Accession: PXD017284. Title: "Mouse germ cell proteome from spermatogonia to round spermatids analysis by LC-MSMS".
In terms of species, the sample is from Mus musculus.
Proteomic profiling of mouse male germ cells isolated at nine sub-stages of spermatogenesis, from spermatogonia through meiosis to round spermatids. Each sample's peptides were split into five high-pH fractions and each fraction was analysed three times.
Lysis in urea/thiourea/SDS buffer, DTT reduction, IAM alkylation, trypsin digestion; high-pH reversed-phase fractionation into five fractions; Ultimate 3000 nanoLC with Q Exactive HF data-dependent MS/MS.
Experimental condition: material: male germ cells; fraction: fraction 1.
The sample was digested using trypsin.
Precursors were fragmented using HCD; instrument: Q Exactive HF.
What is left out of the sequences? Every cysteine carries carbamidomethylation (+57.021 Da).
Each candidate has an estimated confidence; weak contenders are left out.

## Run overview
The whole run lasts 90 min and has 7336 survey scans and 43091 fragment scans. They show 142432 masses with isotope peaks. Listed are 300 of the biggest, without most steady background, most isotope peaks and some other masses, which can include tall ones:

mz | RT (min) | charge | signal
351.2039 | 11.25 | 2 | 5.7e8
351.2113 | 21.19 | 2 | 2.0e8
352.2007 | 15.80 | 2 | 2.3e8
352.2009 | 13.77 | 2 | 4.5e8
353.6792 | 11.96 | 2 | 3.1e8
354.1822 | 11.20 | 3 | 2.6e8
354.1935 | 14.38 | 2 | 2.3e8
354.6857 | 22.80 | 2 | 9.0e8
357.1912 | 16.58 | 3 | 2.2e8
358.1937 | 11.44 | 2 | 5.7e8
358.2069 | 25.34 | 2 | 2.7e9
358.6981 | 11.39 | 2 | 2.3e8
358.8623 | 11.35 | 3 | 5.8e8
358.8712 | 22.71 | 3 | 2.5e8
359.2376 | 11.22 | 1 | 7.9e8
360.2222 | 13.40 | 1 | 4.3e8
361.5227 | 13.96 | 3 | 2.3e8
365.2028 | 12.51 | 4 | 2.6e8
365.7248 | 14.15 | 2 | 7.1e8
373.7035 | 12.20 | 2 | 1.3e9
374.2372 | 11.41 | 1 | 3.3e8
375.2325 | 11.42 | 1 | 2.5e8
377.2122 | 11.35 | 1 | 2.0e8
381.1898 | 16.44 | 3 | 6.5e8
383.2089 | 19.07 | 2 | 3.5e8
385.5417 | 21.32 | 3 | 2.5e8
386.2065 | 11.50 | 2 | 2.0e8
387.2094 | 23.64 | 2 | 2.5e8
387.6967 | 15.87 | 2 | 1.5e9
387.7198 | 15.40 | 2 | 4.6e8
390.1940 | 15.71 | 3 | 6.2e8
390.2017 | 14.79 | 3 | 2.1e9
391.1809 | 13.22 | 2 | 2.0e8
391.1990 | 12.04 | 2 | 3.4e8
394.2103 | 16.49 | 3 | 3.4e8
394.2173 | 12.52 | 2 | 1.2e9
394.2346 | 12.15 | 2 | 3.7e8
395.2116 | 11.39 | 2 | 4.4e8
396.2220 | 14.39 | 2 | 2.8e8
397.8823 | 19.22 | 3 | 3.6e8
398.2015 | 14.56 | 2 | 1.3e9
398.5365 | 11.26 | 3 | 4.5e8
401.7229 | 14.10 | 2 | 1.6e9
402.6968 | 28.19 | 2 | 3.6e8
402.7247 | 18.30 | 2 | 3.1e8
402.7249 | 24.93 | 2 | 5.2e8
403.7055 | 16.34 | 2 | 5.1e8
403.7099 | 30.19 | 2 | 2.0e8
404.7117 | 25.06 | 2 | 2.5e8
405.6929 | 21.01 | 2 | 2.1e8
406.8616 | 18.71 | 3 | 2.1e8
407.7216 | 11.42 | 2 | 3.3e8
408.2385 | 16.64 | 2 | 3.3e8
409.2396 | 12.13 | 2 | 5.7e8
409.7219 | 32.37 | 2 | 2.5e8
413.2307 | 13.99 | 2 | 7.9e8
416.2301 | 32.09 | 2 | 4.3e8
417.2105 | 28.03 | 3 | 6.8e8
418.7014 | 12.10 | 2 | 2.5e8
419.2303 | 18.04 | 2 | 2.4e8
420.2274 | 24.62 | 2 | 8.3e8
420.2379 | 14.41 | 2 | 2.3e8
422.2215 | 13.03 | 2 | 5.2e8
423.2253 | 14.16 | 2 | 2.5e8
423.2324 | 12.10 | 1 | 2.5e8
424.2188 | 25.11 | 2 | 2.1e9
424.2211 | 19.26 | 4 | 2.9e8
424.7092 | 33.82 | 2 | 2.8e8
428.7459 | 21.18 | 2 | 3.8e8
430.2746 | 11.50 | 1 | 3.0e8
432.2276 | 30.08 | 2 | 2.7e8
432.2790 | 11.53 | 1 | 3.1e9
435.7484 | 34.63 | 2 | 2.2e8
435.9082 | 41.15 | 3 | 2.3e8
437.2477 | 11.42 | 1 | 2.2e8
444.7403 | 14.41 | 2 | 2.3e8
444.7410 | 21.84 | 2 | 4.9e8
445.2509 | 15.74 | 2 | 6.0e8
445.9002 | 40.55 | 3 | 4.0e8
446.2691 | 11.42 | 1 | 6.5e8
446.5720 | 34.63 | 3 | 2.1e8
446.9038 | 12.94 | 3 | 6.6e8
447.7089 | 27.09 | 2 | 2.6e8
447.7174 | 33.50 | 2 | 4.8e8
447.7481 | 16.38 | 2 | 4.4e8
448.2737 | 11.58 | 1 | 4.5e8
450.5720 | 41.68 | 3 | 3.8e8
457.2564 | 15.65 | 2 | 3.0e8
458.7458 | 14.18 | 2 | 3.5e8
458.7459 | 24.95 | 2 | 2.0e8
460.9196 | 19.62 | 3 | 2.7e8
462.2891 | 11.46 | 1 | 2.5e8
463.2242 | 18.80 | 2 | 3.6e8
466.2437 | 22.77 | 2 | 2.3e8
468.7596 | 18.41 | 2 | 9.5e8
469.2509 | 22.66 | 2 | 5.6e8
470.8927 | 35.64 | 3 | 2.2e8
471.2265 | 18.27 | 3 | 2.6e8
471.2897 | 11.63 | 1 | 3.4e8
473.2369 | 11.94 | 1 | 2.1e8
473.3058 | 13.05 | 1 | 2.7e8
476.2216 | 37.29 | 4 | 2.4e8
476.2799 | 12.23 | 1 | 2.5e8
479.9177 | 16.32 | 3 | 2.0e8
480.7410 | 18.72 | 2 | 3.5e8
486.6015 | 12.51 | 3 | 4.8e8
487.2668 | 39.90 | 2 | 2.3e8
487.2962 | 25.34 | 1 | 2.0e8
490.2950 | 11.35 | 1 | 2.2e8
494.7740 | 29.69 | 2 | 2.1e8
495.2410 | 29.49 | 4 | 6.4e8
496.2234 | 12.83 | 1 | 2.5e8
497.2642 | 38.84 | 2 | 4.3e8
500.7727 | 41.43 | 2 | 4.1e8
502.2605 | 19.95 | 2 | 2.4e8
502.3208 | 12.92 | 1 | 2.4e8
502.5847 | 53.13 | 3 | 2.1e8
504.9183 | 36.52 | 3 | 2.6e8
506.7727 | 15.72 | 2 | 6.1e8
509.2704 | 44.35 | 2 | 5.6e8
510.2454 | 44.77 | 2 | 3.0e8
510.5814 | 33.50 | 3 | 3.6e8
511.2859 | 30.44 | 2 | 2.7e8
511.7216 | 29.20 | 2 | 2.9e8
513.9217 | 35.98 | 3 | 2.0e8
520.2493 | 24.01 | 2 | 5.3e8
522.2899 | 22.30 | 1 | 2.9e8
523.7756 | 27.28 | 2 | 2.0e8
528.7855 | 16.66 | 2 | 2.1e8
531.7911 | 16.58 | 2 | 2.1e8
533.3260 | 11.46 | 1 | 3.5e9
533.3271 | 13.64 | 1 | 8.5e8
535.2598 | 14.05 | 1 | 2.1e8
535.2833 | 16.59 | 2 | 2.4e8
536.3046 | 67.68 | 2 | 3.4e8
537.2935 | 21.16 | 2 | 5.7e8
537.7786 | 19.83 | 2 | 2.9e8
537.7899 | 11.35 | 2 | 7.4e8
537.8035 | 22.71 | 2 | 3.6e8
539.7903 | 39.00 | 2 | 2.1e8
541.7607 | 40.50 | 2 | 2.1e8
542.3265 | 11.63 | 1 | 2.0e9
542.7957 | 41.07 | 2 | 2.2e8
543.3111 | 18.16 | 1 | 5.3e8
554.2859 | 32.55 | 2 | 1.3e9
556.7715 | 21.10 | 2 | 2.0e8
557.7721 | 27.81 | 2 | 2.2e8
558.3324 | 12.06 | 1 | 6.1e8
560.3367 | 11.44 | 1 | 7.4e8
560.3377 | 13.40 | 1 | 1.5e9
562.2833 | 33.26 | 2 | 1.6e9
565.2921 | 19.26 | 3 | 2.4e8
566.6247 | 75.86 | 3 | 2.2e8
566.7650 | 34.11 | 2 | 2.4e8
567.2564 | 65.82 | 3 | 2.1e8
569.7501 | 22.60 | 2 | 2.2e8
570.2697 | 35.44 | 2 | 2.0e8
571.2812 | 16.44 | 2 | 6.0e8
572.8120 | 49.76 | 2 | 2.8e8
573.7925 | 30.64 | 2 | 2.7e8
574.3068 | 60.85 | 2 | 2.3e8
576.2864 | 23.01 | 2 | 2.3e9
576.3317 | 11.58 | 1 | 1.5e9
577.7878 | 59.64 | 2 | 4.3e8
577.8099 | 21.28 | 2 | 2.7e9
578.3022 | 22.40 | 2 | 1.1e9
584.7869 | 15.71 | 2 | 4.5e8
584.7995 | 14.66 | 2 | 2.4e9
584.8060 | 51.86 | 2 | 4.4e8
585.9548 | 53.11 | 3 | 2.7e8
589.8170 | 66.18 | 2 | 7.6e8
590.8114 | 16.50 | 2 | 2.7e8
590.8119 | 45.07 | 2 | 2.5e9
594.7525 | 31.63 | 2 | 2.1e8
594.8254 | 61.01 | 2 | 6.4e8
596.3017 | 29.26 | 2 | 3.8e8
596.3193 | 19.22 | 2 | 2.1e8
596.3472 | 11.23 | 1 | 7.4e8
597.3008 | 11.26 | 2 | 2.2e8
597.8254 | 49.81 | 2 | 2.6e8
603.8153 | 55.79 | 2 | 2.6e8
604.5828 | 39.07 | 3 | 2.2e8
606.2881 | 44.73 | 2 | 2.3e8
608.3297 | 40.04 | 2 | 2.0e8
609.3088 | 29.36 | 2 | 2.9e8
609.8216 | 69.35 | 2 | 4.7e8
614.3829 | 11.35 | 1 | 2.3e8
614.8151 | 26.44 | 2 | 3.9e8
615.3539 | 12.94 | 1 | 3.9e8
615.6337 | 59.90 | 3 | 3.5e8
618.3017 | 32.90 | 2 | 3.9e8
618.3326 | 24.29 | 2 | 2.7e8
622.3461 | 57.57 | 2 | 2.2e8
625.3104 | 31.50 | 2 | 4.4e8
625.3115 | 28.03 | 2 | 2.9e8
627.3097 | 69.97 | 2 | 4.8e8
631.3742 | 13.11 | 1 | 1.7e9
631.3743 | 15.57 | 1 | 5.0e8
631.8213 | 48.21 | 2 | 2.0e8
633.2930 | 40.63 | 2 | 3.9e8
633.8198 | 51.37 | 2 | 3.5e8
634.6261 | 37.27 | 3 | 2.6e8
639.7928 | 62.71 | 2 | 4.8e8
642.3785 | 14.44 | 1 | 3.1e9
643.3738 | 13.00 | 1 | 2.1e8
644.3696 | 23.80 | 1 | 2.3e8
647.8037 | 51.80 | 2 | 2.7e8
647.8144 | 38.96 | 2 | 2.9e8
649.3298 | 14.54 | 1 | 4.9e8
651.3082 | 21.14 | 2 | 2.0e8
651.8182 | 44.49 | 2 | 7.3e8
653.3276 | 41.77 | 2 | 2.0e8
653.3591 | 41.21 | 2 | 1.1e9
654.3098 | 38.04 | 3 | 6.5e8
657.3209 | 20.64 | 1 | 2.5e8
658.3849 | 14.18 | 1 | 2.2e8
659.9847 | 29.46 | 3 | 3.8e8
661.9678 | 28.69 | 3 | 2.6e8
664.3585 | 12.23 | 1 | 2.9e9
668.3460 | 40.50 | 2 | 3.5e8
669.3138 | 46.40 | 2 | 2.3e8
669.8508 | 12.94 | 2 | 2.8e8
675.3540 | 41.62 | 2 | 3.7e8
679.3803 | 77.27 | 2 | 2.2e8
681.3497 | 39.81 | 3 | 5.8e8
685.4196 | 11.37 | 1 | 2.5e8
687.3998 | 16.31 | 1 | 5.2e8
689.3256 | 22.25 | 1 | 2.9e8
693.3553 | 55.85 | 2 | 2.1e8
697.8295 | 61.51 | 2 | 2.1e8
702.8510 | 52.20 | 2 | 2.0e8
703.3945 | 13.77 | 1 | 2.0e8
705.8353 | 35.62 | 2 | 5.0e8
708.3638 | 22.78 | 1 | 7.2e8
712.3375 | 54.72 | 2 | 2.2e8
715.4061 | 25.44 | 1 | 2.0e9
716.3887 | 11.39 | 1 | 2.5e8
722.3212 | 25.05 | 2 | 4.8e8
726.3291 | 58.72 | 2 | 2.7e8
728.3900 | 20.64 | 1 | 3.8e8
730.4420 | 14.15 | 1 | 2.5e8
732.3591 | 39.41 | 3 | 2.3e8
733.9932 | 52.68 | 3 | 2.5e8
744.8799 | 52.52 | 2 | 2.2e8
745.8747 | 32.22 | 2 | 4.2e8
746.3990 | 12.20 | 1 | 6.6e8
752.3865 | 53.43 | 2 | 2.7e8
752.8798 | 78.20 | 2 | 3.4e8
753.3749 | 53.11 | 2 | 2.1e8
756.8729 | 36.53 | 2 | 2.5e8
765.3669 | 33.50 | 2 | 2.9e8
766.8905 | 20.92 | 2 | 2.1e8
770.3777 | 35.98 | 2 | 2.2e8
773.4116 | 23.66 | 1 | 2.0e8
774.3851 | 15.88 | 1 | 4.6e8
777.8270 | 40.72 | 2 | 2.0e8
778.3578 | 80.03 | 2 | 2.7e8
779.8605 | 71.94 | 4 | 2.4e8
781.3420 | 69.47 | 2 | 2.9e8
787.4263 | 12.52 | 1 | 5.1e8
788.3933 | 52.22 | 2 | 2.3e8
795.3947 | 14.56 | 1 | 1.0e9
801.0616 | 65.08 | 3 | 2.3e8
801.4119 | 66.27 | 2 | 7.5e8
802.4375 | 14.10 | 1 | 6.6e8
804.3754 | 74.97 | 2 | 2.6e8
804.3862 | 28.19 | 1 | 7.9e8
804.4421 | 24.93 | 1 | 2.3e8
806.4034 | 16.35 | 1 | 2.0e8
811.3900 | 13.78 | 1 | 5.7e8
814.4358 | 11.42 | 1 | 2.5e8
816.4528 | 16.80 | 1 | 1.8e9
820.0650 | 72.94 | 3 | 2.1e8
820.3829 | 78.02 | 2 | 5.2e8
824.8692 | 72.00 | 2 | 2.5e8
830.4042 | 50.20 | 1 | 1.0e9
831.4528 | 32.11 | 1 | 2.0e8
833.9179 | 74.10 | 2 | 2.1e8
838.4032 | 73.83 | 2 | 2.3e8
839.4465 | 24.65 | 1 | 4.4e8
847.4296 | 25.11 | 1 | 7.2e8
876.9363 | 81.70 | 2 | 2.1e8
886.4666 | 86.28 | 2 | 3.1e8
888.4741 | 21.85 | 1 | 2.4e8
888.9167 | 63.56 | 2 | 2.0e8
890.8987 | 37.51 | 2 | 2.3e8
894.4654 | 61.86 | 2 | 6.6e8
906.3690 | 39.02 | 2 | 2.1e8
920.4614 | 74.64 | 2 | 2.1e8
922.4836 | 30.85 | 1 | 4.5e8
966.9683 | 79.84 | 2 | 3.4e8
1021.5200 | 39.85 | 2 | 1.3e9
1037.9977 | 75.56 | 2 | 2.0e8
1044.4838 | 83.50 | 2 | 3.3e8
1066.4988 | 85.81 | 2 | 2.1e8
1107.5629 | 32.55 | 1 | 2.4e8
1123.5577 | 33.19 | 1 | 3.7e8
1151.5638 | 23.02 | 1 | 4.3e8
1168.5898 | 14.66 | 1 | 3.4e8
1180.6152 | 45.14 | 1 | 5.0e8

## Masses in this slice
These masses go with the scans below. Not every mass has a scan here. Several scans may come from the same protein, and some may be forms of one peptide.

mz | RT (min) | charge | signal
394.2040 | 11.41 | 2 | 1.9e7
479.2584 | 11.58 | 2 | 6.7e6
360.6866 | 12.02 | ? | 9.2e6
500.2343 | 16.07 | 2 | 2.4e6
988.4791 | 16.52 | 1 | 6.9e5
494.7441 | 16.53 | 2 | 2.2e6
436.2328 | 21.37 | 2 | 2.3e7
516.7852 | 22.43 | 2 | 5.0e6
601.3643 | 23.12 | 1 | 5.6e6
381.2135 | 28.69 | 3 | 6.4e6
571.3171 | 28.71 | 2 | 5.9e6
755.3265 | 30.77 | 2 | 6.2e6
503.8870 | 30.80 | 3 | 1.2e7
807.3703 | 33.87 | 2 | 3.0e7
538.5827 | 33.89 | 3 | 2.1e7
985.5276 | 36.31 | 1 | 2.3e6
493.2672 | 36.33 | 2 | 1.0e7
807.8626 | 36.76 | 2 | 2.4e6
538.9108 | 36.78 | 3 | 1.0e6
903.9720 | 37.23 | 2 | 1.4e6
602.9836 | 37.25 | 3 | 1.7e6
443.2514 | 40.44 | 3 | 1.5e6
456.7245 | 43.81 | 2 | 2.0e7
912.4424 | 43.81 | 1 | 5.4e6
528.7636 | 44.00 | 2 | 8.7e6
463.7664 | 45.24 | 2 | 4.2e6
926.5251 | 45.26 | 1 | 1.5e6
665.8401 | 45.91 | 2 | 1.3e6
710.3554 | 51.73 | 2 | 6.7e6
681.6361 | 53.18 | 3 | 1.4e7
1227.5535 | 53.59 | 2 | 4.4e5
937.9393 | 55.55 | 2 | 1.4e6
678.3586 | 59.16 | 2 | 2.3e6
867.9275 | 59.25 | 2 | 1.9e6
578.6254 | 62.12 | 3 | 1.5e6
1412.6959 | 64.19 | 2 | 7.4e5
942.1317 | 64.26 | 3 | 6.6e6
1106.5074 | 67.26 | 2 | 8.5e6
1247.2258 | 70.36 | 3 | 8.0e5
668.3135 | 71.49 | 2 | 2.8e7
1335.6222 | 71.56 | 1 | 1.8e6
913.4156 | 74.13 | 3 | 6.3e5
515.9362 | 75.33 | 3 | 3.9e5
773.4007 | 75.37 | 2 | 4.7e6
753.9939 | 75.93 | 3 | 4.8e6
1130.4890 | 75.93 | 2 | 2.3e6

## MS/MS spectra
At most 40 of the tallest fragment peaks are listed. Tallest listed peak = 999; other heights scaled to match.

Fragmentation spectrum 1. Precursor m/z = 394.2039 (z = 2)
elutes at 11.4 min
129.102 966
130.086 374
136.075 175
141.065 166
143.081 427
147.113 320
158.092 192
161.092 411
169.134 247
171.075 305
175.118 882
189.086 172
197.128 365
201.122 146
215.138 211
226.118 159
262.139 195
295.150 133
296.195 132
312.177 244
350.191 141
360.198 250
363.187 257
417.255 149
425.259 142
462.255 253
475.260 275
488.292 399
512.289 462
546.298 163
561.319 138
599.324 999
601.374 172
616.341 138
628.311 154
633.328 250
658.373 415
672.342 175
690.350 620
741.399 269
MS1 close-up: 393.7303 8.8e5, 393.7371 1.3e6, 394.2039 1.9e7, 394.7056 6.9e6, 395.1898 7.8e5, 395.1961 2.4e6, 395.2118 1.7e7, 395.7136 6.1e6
Fragment annotation: 158.09 (y1-17), 161.09 (a2), 171.08 (b2-18), 175.12 (y1), 189.09 (b2), 295.15 (y2-17), 312.18 (y2), 425.26 (y3), 512.29 (y4), 599.32 (y5)
Putative IDs: {"STSSLHR": 0.99}

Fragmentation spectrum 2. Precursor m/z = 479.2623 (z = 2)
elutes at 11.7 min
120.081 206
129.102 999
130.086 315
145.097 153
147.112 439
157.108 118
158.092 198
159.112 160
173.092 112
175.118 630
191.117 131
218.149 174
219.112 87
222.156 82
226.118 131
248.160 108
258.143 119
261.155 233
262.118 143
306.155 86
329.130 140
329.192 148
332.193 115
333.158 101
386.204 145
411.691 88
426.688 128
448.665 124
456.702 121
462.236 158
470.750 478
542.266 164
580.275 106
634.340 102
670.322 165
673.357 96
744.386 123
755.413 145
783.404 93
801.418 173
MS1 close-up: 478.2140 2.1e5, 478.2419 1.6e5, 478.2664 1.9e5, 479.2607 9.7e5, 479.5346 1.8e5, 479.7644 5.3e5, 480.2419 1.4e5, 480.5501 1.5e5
Fragment annotation: 157.11 (y1-18), 158.09 (y1-17), 175.12 (y1), 470.75 (precursor-17^2+), 542.27 (b4), 670.32 (b5), 673.36 (y5), 755.41 (a6), 783.40 (b6), 801.42 (y6)
Putative IDs: {"RQQEQLR": 0.85, "other": 0.15}

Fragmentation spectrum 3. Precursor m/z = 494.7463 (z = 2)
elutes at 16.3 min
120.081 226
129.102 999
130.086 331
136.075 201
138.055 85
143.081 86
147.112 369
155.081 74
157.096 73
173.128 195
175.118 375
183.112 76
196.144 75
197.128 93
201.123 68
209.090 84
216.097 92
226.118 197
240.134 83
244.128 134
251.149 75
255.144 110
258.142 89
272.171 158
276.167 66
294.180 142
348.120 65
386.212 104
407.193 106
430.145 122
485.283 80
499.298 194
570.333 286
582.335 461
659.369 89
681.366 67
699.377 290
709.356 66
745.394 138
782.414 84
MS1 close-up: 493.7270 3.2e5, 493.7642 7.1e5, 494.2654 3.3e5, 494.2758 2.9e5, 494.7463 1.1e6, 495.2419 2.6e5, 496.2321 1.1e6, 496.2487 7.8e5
Fragment annotation: 143.08 (b2), 175.12 (y1), 226.12 (b3-64), 255.14 (y2-17), 272.17 (y2), 348.12 (int(AM(+15.99)E)), 386.21 (y3), 499.30 (y4), 570.33 (y5), 681.37 (y6-18), 699.38 (y6), 782.41 (y7-64)
Putative IDs: {"AAM(+15.99)EAINPR": 0.99}

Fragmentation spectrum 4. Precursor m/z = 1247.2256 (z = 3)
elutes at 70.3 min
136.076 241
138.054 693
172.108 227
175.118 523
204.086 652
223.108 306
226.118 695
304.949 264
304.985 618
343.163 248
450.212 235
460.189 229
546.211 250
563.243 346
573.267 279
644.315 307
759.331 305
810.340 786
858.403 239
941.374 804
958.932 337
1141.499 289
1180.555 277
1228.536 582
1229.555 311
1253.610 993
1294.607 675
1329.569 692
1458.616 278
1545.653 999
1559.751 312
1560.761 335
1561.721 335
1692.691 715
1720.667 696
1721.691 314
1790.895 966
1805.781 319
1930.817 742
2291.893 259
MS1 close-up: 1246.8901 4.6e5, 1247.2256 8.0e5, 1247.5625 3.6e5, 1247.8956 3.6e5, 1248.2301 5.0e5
Fragment annotation: 172.11 (a2), 175.12 (y1), 226.12 (int(PQ)), 450.21 (y4), 644.32 (b6-17), 810.34 (y8), 858.40 (b8-17), 941.37 (y9), 958.93 (b18-17^2+), 1141.50 (y11), 1228.54 (y12), 1294.61 (b12-17), 1329.57 (y13), 1458.62 (y14), 1545.65 (y15), 1692.69 (y16), 1805.78 (y17)
Putative IDs: {"QAPQVHVDHEVAHGPESDLFSETSSIMSGSEMSGR with an M+1 precursor": 0.90}

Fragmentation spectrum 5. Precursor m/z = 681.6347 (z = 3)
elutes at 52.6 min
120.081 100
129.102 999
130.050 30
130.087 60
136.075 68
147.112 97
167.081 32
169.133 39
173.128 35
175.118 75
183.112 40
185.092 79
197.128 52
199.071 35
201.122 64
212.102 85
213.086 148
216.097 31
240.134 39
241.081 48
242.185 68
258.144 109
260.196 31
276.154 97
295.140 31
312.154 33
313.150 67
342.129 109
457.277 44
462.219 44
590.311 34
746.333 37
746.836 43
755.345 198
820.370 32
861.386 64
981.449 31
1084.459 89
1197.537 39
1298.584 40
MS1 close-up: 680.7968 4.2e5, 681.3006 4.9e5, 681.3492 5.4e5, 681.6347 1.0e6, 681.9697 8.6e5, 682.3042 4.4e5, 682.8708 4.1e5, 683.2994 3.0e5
Fragment annotation: no ion series assigned
Putative IDs: unknown

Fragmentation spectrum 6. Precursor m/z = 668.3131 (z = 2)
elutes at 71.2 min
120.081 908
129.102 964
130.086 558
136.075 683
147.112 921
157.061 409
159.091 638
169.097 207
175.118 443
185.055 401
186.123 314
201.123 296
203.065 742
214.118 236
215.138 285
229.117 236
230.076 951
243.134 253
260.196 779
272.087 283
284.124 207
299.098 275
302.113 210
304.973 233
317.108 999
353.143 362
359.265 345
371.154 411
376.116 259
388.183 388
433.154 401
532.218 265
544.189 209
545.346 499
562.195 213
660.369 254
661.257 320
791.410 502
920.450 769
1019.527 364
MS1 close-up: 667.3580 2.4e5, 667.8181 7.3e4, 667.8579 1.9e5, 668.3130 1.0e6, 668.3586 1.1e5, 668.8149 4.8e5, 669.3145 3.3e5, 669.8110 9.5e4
Fragment annotation: 129.10 (y1-18), 130.09 (y1-17), 147.11 (y1), 159.09 (imm. W), 185.06 (b2-18), 186.12 (int(NV-28)), 201.12 (int(VE-28)), 203.07 (b2), 214.12 (int(NV)), 229.12 (int(VE)), 230.08 (int(N(+0.98)N)), 260.20 (y2), 299.10 (b3-18), 302.11 (int(DW)), 317.11 (b3), 359.27 (y3), 376.12 (int(EMD)), 433.15 (int(MDW)), 532.22 (int(MDWV)), 545.35 (y4), 562.20 (int(EMDW)), 660.37 (y5), 791.41 (y6), 920.45 (y7), 1019.53 (y8)
Putative IDs: {"SN(+0.98)NVEMDWVLK": 0.95}

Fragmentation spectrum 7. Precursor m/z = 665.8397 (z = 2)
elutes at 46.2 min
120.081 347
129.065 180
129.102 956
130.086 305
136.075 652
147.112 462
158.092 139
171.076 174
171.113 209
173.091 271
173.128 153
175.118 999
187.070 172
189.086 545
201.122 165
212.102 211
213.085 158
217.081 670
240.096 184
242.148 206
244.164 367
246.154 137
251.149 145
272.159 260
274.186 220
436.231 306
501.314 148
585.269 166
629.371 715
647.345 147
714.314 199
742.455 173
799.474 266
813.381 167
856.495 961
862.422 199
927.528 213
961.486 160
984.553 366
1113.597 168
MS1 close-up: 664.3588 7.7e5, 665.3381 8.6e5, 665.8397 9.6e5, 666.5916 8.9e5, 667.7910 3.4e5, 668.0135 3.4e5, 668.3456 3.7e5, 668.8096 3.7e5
Fragment annotation: 129.07 (int(GA)), 158.09 (y1-17), 171.11 (int(GL)), 175.12 (y1), 187.07 (int(EG)), 189.09 (a2), 217.08 (b2), 242.15 (int(LGA)), 246.15 (y2), 501.31 (y5), 629.37 (y7), 742.46 (y8), 799.47 (y9), 856.50 (y10), 927.53 (y11), 984.55 (y12), 1113.60 (y13)
Putative IDs: {"SEEGAGGLGAALAAR with an M+1 precursor": 0.99}

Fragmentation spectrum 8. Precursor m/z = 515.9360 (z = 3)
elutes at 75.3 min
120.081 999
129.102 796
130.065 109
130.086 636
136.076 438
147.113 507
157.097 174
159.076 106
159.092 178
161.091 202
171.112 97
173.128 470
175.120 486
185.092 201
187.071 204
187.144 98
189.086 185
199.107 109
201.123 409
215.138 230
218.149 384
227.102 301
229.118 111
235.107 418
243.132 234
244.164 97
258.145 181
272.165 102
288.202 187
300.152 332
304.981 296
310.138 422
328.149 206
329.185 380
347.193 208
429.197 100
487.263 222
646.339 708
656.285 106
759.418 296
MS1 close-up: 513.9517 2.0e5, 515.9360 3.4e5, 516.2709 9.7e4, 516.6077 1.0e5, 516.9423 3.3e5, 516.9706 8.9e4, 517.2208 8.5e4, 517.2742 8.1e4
Fragment annotation: 129.10 (y1-18), 130.09 (y1-17), 147.11 (y1), 161.09 (a2), 189.09 (b2), 201.12 (y2-17), 218.15 (y2), 300.15 (int(LGE)), 310.14 (int(PET-18)), 328.15 (int(PET)), 329.19 (y3-18), 347.19 (y3), 429.20 (int(GEIE)), 646.34 (y6), 656.29 (b7-18), 759.42 (y7)
Putative IDs: {"TSASPETLLGEIEAK": 0.90}

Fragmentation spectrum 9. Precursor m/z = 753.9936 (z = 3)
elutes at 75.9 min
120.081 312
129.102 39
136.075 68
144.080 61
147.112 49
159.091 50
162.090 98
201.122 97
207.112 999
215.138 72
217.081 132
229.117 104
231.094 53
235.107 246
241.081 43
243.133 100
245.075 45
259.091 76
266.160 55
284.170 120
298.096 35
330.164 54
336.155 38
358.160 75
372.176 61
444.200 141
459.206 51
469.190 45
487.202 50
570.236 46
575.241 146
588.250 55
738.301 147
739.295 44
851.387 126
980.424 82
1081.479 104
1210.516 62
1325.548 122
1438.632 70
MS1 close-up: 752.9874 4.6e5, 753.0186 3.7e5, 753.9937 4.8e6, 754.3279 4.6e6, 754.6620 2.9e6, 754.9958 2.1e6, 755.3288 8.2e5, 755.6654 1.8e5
Fragment annotation: 120.08 (imm. F), 129.10 (y1-18), 136.08 (imm. Y), 147.11 (y1), 201.12 (int(DL-28)), 207.11 (a2), 215.14 (int(LE-28)), 217.08 (int(TD)), 229.12 (int(DL)), 231.09 (int(ET)), 235.11 (b2), 241.08 (int(EE-18)), 243.13 (int(LE)), 245.08 (int(DE)), 259.09 (int(EE)), 266.16 (y2-18), 284.17 (y2), 298.10 (int(CH)), 330.16 (int(TDL)), 336.16 (b3), 358.16 (int(DLE)), 372.18 (int(LEE)), 444.20 (y3), 459.21 (int(TDLE)), 487.20 (int(DLEE)), 575.24 (y4), 738.30 (y5), 851.39 (y6), 980.42 (y7), 1081.48 (y8), 1210.52 (y9), 1325.55 (y10), 1438.63 (y11)
Putative IDs: {"SFTDLEELDETELYMCHK": 0.99}

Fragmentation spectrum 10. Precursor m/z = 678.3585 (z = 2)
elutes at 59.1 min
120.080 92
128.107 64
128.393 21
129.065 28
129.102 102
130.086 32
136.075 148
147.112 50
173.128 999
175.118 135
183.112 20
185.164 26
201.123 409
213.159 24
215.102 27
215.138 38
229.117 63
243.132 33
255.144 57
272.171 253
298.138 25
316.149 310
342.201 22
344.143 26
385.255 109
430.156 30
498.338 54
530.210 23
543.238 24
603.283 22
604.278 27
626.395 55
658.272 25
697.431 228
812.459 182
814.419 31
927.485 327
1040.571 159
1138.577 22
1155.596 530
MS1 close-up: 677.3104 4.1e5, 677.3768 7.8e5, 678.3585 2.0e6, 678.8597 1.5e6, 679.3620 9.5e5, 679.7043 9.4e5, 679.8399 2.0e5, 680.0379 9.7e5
Fragment annotation: 173.13 (a2), 175.12 (y1), 183.11 (b2-18), 201.12 (b2), 215.10 (int(VD)), 229.12 (int(DI)), 255.14 (y2-17), 272.17 (y2), 298.14 (b3-18), 316.15 (b3), 344.14 (int(DID)), 385.26 (y3), 430.16 (int(DDAQ)), 498.34 (y4), 626.40 (y5), 697.43 (y6), 812.46 (y7), 927.49 (y8), 1040.57 (y9), 1138.58 (y10-17), 1155.60 (y10)
Putative IDs: {"TVDIDDAQILPR": 0.99}

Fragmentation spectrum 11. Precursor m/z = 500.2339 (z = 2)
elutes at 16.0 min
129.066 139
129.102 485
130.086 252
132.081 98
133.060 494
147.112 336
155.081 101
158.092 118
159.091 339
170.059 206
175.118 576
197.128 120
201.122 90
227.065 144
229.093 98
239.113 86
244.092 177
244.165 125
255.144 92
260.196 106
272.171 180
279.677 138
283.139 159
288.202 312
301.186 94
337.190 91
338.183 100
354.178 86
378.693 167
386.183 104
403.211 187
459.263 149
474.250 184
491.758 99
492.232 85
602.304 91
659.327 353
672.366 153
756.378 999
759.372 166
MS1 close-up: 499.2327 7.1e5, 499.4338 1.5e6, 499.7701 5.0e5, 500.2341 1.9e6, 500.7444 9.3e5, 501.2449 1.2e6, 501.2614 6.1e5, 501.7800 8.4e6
Fragment annotation: 158.09 (y1-17), 175.12 (y1), 227.07 (b2-17), 244.09 (b2), 283.14 (int(QPG)), 354.18 (int(PGQA)), 378.69 (y7^2+), 386.18 (y3-17), 403.21 (y3), 474.25 (y4), 602.30 (y5), 659.33 (y6), 756.38 (y7)
Putative IDs: {"DQPGQAPMR": 0.98}

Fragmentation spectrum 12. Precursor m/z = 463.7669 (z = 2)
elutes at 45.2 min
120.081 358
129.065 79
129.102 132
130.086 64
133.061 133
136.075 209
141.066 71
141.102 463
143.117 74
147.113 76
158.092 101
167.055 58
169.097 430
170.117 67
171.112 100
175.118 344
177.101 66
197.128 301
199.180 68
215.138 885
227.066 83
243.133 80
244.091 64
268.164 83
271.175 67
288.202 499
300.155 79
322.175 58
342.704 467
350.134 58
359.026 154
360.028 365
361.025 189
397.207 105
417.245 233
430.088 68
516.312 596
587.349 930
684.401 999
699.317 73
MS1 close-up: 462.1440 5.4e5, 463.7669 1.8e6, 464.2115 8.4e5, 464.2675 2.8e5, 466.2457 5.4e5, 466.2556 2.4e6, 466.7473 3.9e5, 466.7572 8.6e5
Fragment annotation: 141.10 (int(PA-28)), 143.12 (int(AV-28)), 158.09 (y1-17), 169.10 (int(PA)), 171.11 (int(AV)), 175.12 (y1), 215.14 (a2), 243.13 (b2), 268.16 (int(PAV)), 271.18 (y2-17), 288.20 (y2), 300.16 (int(AVE)), 322.18 (b3-18), 342.70 (y6^2+), 397.21 (int(PAVE)), 417.25 (y3), 516.31 (y4), 587.35 (y5), 684.40 (y6)
Putative IDs: {"ELPAVELR": 0.99}

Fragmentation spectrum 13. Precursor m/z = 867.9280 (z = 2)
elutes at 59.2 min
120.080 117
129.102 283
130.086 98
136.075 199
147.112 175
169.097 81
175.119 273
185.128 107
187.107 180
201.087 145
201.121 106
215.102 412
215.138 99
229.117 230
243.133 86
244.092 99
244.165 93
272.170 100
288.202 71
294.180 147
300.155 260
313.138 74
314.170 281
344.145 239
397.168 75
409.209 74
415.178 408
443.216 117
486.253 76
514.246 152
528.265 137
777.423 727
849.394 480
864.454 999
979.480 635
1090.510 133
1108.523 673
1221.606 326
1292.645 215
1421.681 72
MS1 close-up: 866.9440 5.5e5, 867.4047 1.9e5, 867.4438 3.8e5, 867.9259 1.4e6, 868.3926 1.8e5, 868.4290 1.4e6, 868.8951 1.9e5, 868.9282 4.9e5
Fragment annotation: 136.08 (imm. Y), 175.12 (y1), 185.13 (int(AL)), 187.11 (a2), 201.09 (int(EA)), 201.12 (int(VE-28)), 215.10 (b2), 215.14 (int(LE-28)), 229.12 (int(VE)), 243.13 (int(LE)), 288.20 (y2), 300.16 (int(VEA)), 314.17 (b3), 344.15 (int(DVE)), 415.18 (int(DVEA)), 443.22 (b4), 486.25 (a5), 514.25 (b5), 777.42 (y7), 864.45 (y8), 979.48 (y9), 1090.51 (y10-18), 1108.52 (y10), 1221.61 (y11), 1292.65 (y12), 1421.68 (y13)
Putative IDs: {"VDVEALEN(+0.98)SPGATYIR": 0.99}

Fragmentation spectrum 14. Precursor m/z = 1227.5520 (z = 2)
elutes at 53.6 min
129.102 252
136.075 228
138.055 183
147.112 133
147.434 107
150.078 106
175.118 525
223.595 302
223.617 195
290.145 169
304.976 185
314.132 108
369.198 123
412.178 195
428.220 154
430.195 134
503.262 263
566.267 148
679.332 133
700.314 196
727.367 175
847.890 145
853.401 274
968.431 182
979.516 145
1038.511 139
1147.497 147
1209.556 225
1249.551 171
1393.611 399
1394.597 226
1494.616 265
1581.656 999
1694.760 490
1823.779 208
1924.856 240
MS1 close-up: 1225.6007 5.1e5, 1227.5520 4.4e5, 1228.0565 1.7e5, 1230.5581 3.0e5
Fragment annotation: 129.10 (a2), 175.12 (y1), 290.15 (y2), 412.18 (b5-18), 430.20 (b5), 566.27 (y4), 679.33 (y5), 847.89 (y16^2+), 853.40 (y7), 968.43 (y8), 1249.55 (y11), 1393.61 (y13), 1581.66 (y15), 1694.76 (y16), 1823.78 (y17), 1924.86 (y18)
Putative IDs: {"VGGSEVTELSTGSSGHDSSLFEDR with an M+1 precursor": 0.99}

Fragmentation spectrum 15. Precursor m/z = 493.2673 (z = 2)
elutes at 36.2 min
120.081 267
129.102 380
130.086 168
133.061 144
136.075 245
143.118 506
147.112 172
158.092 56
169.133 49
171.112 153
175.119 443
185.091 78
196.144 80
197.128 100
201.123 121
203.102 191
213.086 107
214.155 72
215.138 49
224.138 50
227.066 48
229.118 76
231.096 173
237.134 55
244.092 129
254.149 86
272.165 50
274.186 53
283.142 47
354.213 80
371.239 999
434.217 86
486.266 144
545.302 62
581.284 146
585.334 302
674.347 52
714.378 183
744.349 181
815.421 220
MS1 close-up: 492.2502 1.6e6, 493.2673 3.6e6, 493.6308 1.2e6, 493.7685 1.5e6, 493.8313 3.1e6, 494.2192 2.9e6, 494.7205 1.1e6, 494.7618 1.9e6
Fragment annotation: 143.12 (a2), 158.09 (y1-17), 169.13 (int(PV-28)), 171.11 (b2), 175.12 (y1), 185.09 (int(DP-28)), 197.13 (int(PV)), 201.12 (int(EV-28)), 203.10 (int(TE-28)), 213.09 (int(DP)), 215.14 (int(LT)), 229.12 (int(EV)), 231.10 (int(TE)), 254.15 (b3-18), 274.19 (y2), 354.21 (y3-17), 371.24 (y3), 486.27 (y4), 585.33 (y5), 714.38 (y6), 815.42 (y7)
Putative IDs: {"GLTEVDPVR": 0.99}

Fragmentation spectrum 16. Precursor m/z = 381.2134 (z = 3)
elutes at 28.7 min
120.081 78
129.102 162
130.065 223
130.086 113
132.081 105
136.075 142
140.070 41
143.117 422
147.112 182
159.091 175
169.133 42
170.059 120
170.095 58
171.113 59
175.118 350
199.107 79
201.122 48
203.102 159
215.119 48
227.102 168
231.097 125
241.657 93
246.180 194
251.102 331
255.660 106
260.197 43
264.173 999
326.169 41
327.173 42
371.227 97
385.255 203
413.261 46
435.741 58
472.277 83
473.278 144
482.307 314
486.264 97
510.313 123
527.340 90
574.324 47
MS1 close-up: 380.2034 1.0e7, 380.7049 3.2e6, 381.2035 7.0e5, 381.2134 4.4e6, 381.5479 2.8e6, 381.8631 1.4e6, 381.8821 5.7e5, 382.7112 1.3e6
Compared with scan 15, the neutral mass is about 156.10 Da heavier. Shared peaks include that scan's b2 and y1. Shifted by that mass: scan 15's y3 to 527.34 (y4 here).
Fragment annotation: 143.12 (a2), 171.11 (b2), 175.12 (y1), 203.10 (int(TE-28)), 231.10 (int(TE)), 255.66 (y4-17^2+), 264.17 (y4^2+), 413.26 (y3-17), 435.74 (y7^2+), 486.26 (y8^2+), 510.31 (y4-17), 527.34 (y4)
Putative IDs: {"GLTEVDPVRR": 0.99}

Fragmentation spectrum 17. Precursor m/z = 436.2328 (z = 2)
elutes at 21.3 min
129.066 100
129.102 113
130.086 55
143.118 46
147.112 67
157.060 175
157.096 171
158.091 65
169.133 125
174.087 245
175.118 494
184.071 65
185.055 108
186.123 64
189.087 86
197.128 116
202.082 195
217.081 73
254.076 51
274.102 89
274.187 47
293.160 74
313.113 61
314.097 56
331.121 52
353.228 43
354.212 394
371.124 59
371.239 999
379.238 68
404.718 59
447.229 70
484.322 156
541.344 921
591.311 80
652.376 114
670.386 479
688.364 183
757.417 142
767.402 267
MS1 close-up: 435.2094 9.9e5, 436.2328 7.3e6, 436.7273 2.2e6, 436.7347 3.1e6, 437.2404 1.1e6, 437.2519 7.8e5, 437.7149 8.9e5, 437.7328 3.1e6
Fragment annotation: 158.09 (y1-17), 169.13 (int(PV-28)), 174.09 (a2), 175.12 (y1), 184.07 (b2-18), 185.06 (b2-17), 189.09 (int(SE-28)), 197.13 (int(PV)), 202.08 (b2), 217.08 (int(SE)), 274.10 (int(SEG)), 274.19 (y2), 313.11 (b3-18), 314.10 (b3-17), 331.12 (b3), 353.23 (y3-18), 354.21 (y3-17), 371.24 (y3), 484.32 (y4), 541.34 (y5), 652.38 (y6-18), 670.39 (y6), 757.42 (y7)
Putative IDs: {"NSEGIPVR": 0.99}

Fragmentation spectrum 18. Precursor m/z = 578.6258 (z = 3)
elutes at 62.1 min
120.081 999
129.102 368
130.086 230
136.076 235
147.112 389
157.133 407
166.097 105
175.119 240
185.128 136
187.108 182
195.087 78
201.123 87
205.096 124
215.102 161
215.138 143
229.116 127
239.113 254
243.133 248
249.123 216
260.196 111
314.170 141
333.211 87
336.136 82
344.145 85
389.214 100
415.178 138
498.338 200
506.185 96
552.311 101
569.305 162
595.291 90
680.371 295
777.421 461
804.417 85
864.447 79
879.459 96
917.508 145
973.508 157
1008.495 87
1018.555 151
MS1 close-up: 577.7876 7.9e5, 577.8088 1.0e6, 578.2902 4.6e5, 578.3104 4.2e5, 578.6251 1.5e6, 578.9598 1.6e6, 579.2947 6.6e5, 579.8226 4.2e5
Relative to scan 13, this peptide measures about 0.99 Da lighter. Recurring here: scan 13's b2, b3, y1, y7 and y8.
Fragment annotation: 136.08 (imm. Y), 175.12 (y1), 187.11 (a2), 215.10 (b2), 314.17 (b3), 344.15 (int(DVE)), 389.21 (y7^2+), 415.18 (int(DVEA)), 552.31 (y4), 680.37 (y6), 777.42 (y7), 864.45 (y8)
Putative IDs: {"VDVEALENSPGATYIR": 0.90}

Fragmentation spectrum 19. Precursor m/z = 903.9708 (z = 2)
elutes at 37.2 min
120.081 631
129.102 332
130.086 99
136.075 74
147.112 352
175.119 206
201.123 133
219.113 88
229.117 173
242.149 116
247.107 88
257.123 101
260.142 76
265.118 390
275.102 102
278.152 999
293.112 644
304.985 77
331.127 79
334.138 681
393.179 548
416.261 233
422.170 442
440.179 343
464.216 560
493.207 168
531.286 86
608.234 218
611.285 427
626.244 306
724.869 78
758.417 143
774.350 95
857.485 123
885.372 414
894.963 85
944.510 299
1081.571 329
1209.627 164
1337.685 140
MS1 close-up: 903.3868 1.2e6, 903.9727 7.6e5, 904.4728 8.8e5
Fragment annotation: 175.12 (y1), 201.12 (a2), 229.12 (b2), 416.26 (y3), 531.29 (y4), 724.87 (y12-17^2+), 758.42 (y6), 857.49 (y7), 894.96 (precursor-18^2+), 944.51 (y8), 1081.57 (y9), 1209.63 (y10), 1337.69 (y11)
Putative IDs: {"EVLQQQHSVQVDQLR": 0.99}

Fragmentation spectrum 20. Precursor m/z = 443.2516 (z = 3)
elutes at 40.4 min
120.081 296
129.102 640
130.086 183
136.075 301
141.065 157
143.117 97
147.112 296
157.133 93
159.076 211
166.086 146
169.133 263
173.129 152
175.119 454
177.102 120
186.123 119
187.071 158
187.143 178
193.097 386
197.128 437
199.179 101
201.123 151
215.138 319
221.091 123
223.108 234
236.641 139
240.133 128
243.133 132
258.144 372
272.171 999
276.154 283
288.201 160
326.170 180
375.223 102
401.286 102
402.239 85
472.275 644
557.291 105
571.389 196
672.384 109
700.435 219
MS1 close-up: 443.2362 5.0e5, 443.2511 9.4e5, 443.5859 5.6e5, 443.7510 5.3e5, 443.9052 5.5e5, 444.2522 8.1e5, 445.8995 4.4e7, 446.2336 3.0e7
Fragment annotation: 129.10 (y1-18), 130.09 (y1-17), 147.11 (y1), 186.12 (b2), 236.64 (y4^2+), 258.14 (y2-18), 276.15 (y2), 326.17 (int(PVE)), 375.22 (y3), 472.28 (y4), 557.29 (b5), 672.38 (y6)
Putative IDs: {"GKIEEVSLPVEK": 0.99}

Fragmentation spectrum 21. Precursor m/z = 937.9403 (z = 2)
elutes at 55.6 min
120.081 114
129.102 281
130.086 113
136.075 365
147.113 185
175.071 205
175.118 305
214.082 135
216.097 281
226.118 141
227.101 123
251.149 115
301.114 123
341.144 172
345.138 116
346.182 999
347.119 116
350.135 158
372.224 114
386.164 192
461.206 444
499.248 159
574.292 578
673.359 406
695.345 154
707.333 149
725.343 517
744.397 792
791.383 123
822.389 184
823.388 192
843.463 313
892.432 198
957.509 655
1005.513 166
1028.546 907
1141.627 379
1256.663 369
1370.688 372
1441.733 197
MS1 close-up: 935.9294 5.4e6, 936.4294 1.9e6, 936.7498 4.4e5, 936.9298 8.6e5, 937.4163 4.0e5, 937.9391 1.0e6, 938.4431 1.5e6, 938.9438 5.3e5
Fragment annotation: 175.07 (b2), 175.12 (y1), 214.08 (b3-18), 301.11 (int(AND)), 346.18 (y3), 347.12 (b4), 461.21 (y4), 574.29 (y5), 673.36 (y6), 744.40 (y7), 843.46 (y8), 957.51 (y9), 1028.55 (y10), 1141.63 (y11), 1256.66 (y12), 1370.69 (y13), 1441.73 (y14)
Putative IDs: {"SSGN(+0.98)SANDLANVAVIDGNR": 0.99}

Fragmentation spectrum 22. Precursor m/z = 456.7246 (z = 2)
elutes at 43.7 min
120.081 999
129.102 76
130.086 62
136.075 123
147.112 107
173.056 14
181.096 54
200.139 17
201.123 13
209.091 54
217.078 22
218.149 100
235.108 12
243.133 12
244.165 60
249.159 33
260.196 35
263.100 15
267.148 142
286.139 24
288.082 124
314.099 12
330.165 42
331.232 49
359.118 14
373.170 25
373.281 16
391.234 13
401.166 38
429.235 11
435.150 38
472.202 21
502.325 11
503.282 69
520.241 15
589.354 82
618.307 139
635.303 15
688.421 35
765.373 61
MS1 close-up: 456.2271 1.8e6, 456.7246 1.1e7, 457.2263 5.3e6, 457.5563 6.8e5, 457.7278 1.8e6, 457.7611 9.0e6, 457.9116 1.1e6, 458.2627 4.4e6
Fragment annotation: 120.08 (imm. F), 129.10 (y1-18), 130.09 (y1-17), 147.11 (y1), 173.06 (int(DG)), 200.14 (y2-18), 201.12 (y2-17), 218.15 (y2), 235.11 (int(FD-28)), 263.10 (int(FD)), 267.15 (a2), 286.14 (int(GDL)), 288.08 (int(DGD)), 331.23 (y3), 401.17 (int(DGDL)), 429.24 (y4-17), 435.15 (int(FDGD)), 503.28 (y5), 618.31 (y6), 765.37 (y7)
Putative IDs: {"FFDGDLAK": 0.99}

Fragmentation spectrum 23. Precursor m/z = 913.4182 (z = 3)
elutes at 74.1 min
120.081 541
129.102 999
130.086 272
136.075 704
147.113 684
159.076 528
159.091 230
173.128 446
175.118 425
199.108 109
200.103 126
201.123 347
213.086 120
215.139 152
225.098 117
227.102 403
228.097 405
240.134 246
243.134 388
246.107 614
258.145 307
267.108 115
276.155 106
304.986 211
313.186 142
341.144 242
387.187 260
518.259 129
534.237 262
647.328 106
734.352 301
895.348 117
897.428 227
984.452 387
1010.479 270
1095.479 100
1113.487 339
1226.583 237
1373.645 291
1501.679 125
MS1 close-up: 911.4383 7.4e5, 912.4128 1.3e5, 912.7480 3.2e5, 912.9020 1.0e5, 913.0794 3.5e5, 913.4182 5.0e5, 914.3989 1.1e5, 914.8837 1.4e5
Fragment annotation: 120.08 (imm. F), 129.10 (y1-18), 130.09 (y1-17), 136.08 (imm. Y), 147.11 (y1), 159.08 (b2), 173.13 (int(SI-28)), 199.11 (int(PE-28)), 201.12 (int(SI)), 213.09 (int(DP)), 215.14 (int(IE-28)), 227.10 (int(PE)), 228.10 (b3-18), 243.13 (int(IE)), 246.11 (b3), 258.15 (y2-18), 276.16 (y2), 387.19 (y3-18), 518.26 (int(PEYK)), 534.24 (y4), 647.33 (y5), 734.35 (y6), 897.43 (y7), 984.45 (y8), 1095.48 (y9-18), 1113.49 (y9), 1226.58 (y10), 1373.65 (y11), 1501.68 (y12)
Putative IDs: {"TGSIEDDPEYKQFLESYSLEEEK with an M+2 precursor": 0.99}

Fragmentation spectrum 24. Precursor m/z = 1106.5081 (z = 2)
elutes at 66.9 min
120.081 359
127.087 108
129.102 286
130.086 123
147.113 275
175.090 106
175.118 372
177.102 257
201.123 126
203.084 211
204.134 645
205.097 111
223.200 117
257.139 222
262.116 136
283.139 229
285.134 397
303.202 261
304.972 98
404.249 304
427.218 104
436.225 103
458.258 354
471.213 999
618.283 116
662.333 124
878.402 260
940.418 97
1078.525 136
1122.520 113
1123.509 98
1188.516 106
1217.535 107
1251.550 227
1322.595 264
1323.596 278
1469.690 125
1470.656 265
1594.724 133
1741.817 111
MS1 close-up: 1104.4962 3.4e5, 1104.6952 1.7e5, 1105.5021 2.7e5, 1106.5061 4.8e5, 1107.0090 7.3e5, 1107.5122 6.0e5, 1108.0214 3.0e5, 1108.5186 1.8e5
Fragment annotation: 120.08 (imm. F), 129.10 (y1-18), 130.09 (y1-17), 147.11 (y1), 201.12 (int(TV)), 204.13 (y2), 257.14 (int(FH-28)), 285.13 (int(FH)), 303.20 (y3), 404.25 (y4), 471.21 (b3), 618.28 (b4), 662.33 (y6), 878.40 (y8), 1078.53 (y10), 1217.54 (b10-18), 1741.82 (y16)
Putative IDs: {"WFHFNDSTVTVTDEETVGK": 0.99}

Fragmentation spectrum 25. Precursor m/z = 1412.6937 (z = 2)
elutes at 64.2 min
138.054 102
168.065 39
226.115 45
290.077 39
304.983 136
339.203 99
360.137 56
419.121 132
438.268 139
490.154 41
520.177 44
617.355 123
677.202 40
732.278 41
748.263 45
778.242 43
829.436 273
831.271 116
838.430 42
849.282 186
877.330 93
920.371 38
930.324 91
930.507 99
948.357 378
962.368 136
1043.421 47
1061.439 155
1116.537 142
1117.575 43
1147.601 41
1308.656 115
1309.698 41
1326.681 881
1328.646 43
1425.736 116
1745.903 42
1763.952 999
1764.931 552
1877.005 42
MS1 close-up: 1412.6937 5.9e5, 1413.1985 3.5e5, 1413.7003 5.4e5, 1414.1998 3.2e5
Fragment annotation: 226.12 (int(PQ)), 290.08 (int(EC)), 339.20 (int(IPQ)), 360.14 (int(TEE)), 419.12 (int(EEC)), 438.27 (int(PQLV)), 490.15 (int(CEEA)), 617.36 (y5), 748.26 (b6), 829.44 (y7), 877.33 (b7), 930.51 (y8), 948.36 (b8), 1043.42 (b9-18), 1061.44 (b9), 1116.54 (y10), 1308.66 (y12-18), 1326.68 (y12), 1425.74 (y13), 1745.90 (y16-18), 1763.95 (y16), 1877.01 (y17)
Putative IDs: {"VTEECEEAIPQLVPIGETPDKENVK": 0.90}

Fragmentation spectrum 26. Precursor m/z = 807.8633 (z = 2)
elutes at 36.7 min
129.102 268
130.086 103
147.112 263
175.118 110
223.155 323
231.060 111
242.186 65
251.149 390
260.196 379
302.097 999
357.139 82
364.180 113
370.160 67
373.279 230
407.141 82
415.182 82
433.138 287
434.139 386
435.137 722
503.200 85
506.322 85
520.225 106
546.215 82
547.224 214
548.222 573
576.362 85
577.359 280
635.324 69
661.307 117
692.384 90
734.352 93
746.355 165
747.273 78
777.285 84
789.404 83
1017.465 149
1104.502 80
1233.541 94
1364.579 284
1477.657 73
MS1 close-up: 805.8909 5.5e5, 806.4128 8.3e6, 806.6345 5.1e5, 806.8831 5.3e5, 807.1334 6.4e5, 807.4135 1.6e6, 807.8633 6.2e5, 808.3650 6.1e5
Fragment annotation: 175.12 (y1), 223.16 (a2), 251.15 (b2), 364.18 (b3-18), 734.35 (y6), 1017.47 (y9), 1104.50 (y10), 1233.54 (y11), 1364.58 (y12), 1477.66 (y13)
Putative IDs: {"HLMESPAN(+0.98)EMTPTR": 0.95}

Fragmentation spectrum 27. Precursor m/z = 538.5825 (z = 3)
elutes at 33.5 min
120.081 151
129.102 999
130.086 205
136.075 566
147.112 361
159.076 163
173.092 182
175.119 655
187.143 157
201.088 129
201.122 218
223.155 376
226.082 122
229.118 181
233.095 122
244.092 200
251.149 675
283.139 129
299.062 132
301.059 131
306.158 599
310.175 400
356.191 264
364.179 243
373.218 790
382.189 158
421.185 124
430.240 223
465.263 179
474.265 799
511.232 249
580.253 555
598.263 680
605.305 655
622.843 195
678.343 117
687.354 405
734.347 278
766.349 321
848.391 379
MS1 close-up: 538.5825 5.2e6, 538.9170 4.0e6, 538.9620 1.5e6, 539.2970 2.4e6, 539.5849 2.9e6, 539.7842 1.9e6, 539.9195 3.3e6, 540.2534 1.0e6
Against scan 26, this peptide measures about 0.99 Da lighter. Recurring here: scan 26's b2, y1 and y6.
Fragment annotation: 175.12 (y1), 223.16 (a2), 226.08 (int(NE-18)), 233.10 (int(MT)), 244.09 (int(NE)), 251.15 (b2), 283.14 (int(PAN)), 356.19 (y3-17), 364.18 (b3-18), 373.22 (y3), 382.19 (b3), 474.27 (y4), 511.23 (b4), 580.25 (b5-18), 598.26 (b5), 605.31 (y5), 734.35 (y6), 766.35 (b7), 848.39 (y7)
Putative IDs: {"HLMESPANEMTPTR": 0.99}

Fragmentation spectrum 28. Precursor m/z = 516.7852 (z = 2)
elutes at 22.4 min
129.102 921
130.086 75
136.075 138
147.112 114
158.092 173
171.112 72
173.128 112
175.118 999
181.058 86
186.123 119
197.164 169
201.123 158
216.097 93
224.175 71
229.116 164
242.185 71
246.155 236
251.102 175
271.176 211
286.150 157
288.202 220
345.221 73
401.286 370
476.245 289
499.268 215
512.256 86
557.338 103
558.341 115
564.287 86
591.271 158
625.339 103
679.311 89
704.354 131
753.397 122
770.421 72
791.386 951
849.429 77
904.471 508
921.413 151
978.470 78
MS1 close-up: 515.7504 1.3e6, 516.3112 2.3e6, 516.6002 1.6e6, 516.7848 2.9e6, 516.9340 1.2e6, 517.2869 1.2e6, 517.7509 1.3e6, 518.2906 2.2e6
Fragment annotation: 158.09 (y1-17), 173.13 (int(LS-28)), 175.12 (y1), 201.12 (int(LS)), 224.18 (b2-18), 229.12 (int(LD)), 242.19 (b2), 246.16 (y2), 476.25 (y4), 591.27 (y5), 704.35 (y6), 791.39 (y7), 904.47 (y8)
Putative IDs: {"KLSLDTEAR": 0.99}

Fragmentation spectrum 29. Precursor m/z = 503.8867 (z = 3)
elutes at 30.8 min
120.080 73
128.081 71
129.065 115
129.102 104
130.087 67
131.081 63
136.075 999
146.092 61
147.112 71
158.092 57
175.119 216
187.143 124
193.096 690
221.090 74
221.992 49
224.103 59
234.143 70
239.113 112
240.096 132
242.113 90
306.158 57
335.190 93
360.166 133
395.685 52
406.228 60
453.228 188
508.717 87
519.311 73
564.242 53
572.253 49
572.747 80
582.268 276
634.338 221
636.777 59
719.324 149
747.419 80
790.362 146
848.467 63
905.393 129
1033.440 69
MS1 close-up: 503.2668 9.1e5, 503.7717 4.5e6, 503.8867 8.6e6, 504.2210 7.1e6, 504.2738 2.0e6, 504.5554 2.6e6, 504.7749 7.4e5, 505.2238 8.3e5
Fragment annotation: 120.08 (imm. F), 136.08 (imm. Y), 158.09 (y1-17), 175.12 (y1), 193.10 (a2), 221.09 (b2), 306.16 (y2), 360.17 (y5^2+), 395.69 (y6^2+), 453.23 (y3), 508.72 (y8-17^2+), 572.25 (y9-18^2+), 572.75 (y9-17^2+), 582.27 (y4), 636.78 (y10-17^2+), 719.32 (y5), 790.36 (y6), 905.39 (y7), 1033.44 (y8)
Putative IDs: {"GYQQQDAHEFMR": 0.99}
Likely co-fragmented peptide: GTTLDLATSK (2+, m/z 503.77): 147.11 (y1), 234.14 (y2), 335.19 (y3), 406.23 (y4), 519.31 (y5), 634.34 (y6), 747.42 (y7), 848.47 (y8)

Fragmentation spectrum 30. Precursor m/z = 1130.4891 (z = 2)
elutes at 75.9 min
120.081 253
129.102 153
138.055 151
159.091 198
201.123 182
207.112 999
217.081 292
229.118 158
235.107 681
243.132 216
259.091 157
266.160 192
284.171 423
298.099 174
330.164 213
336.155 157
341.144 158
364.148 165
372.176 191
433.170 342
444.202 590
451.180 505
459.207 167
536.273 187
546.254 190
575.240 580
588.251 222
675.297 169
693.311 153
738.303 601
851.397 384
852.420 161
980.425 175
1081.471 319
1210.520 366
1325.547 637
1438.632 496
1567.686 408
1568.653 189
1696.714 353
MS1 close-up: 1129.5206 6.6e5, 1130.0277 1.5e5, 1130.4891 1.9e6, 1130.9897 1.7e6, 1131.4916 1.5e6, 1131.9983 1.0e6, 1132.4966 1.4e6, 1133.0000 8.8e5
The same neutral mass as scan 9, in a different charge state and at about the same time. Recurring here: scan 9's y3, y4, y5, y7, y8, y9, y10 and y11.
Fragment annotation: 120.08 (imm. F), 129.10 (y1-18), 201.12 (int(DL-28)), 207.11 (a2), 217.08 (int(TD)), 229.12 (int(DL)), 235.11 (b2), 243.13 (int(LE)), 259.09 (int(EE)), 266.16 (y2-18), 284.17 (y2), 330.16 (int(TDL)), 336.16 (b3), 364.15 (int(FTD)), 372.18 (int(LEE)), 433.17 (b4-18), 444.20 (y3), 451.18 (b4), 459.21 (int(TDLE)), 546.25 (b5-18), 575.24 (y4), 675.30 (b6-18), 693.31 (b6), 738.30 (y5), 980.43 (y7), 1081.47 (y8), 1210.52 (y9), 1325.55 (y10), 1438.63 (y11), 1567.69 (y12), 1696.71 (y13)
Putative IDs: {"SFTDLEELDETELYMCHK": 0.99}

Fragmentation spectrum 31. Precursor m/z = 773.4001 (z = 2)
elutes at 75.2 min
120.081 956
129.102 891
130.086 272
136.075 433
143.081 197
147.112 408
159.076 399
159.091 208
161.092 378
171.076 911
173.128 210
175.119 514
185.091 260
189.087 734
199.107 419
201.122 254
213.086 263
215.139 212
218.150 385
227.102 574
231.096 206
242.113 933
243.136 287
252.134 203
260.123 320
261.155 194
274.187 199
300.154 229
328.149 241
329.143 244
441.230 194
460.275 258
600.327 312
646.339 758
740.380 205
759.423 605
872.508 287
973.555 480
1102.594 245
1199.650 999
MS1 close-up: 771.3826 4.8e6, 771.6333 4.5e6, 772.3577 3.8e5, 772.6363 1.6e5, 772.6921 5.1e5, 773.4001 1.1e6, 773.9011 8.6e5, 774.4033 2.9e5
The same neutral mass as scan 8, at another charge and at about the same time. Shared peaks include scan 8's b2, y1, y2, y6 and y7.
Fragment annotation: 129.10 (y1-18), 130.09 (y1-17), 147.11 (y1), 159.08 (int(SA)), 161.09 (a2), 171.08 (b2-18), 185.09 (int(SP)), 189.09 (b2), 199.11 (int(PE-28)), 201.12 (y2-17), 213.09 (int(ET-18)), 215.14 (int(TL)), 218.15 (y2), 227.10 (int(PE)), 231.10 (int(ET)), 242.11 (b3-18), 243.14 (int(EI)), 260.12 (b3), 300.15 (int(LGE)), 328.15 (int(PET)), 329.14 (b4-18), 441.23 (int(PETL)), 460.28 (y4), 600.33 (y11^2+), 646.34 (y6), 759.42 (y7), 872.51 (y8), 973.56 (y9), 1102.59 (y10), 1199.65 (y11)
Putative IDs: {"TSASPETLLGEIEAK": 0.99}

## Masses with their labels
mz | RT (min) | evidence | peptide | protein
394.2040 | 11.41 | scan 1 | STSSLHR | Msto1
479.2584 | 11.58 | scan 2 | RQQEQLR | -
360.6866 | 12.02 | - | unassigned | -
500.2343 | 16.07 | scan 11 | DQPGQAPMR | Ralgapa1
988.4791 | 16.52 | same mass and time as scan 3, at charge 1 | AAM(+15.99)EAINPR | Elp1
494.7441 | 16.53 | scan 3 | AAM(+15.99)EAINPR | Elp1
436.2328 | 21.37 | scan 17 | NSEGIPVR | Elp1
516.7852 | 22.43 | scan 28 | KLSLDTEAR | Sltm
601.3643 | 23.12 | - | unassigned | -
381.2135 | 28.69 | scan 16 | GLTEVDPVRR | Elp1
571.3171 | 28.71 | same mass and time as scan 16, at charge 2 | GLTEVDPVRR | Elp1
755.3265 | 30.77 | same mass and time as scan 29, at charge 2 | GYQQQDAHEFMR | Usp3
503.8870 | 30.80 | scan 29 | GYQQQDAHEFMR | Usp3
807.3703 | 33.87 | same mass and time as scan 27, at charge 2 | HLMESPANEMTPTR | Lap3
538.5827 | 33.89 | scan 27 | HLMESPANEMTPTR | Lap3
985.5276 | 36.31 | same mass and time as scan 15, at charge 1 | GLTEVDPVR | Elp1
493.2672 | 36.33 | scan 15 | GLTEVDPVR | Elp1
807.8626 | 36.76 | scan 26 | HLMESPAN(+0.98)EMTPTR | Lap3
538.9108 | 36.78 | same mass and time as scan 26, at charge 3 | HLMESPAN(+0.98)EMTPTR | Lap3
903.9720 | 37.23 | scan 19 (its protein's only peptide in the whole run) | EVLQQQHSVQVDQLR | Ikbkg (rests on one peptide)
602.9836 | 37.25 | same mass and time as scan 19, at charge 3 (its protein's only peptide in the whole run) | EVLQQQHSVQVDQLR | Ikbkg (rests on one peptide)
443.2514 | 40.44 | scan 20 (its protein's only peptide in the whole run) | GKIEEVSLPVEK | Prmt3 (rests on one peptide)
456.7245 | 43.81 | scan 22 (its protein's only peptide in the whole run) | FFDGDLAK | Gnpda1 (rests on one peptide)
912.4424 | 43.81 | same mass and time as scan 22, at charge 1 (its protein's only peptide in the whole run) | FFDGDLAK | Gnpda1 (rests on one peptide)
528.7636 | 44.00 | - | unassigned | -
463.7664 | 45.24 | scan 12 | ELPAVELR | Usp3
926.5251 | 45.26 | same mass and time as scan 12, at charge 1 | ELPAVELR | Usp3
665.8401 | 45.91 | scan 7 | SEEGAGGLGAALAAR with an M+1 precursor | Upf3a
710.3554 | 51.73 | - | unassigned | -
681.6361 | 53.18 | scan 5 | unassigned | -
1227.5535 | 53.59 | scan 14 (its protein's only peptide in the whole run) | VGGSEVTELSTGSSGHDSSLFEDR with an M+1 precursor | Brd7 (rests on one peptide)
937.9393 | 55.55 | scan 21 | SSGN(+0.98)SANDLANVAVIDGNR | Elp1
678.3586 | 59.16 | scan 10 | TVDIDDAQILPR | Ralgapa1
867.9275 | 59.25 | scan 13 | VDVEALEN(+0.98)SPGATYIR | Srp72
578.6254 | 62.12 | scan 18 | VDVEALENSPGATYIR | Srp72
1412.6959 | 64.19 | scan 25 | VTEECEEAIPQLVPIGETPDKENVK | Rsl1d1
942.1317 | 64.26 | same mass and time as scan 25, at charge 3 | VTEECEEAIPQLVPIGETPDKENVK | Rsl1d1
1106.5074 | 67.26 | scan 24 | WFHFNDSTVTVTDEETVGK | Usp3
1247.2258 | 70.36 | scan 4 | QAPQVHVDHEVAHGPESDLFSETSSIMSGSEMSGR with an M+1 precursor | Elp1
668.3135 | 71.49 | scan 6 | SN(+0.98)NVEMDWVLK | Hnrnph1
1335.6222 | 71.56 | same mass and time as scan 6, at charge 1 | SN(+0.98)NVEMDWVLK | Hnrnph1
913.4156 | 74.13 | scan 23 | TGSIEDDPEYKQFLESYSLEEEK with an M+2 precursor | Upf3a
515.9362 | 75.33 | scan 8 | TSASPETLLGEIEAK | Upf3a
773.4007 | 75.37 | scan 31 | TSASPETLLGEIEAK | Upf3a
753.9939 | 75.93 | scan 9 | SFTDLEELDETELYMCHK | Usp3
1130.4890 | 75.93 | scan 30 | SFTDLEELDETELYMCHK | Usp3

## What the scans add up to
- Scans 3, 4, 15, 16, 17 and 21: 6 peptides of Elongator complex protein 1 (Elp1, Q7TT37). These scans cover residues 40-49, 380-398, 596-603, 826-834 and 1148-1182 of its 1333 residues.
- Scans 7, 8, 23 and 31: 3 peptides of UPF3 regulator of nonsense transcripts homolog A (Yeast) (Upf3a, Q3ULJ3). These scans cover residues 3-17 and 166-203 of its 422 residues.
- Scans 9, 12, 24, 29 and 30: 4 peptides of Ubiquitin carboxyl-terminal hydrolase 3 (Usp3, Q91W36). These scans cover residues 189-196, 255-266, 370-387 and 482-500 of its 520 residues.
- Scans 10 and 11: 2 peptides of Ral GTPase-activating protein subunit alpha-1 (Ralgapa1, Q6GYP7). These scans cover residues 722-730 and 753-764 of its 2035 residues.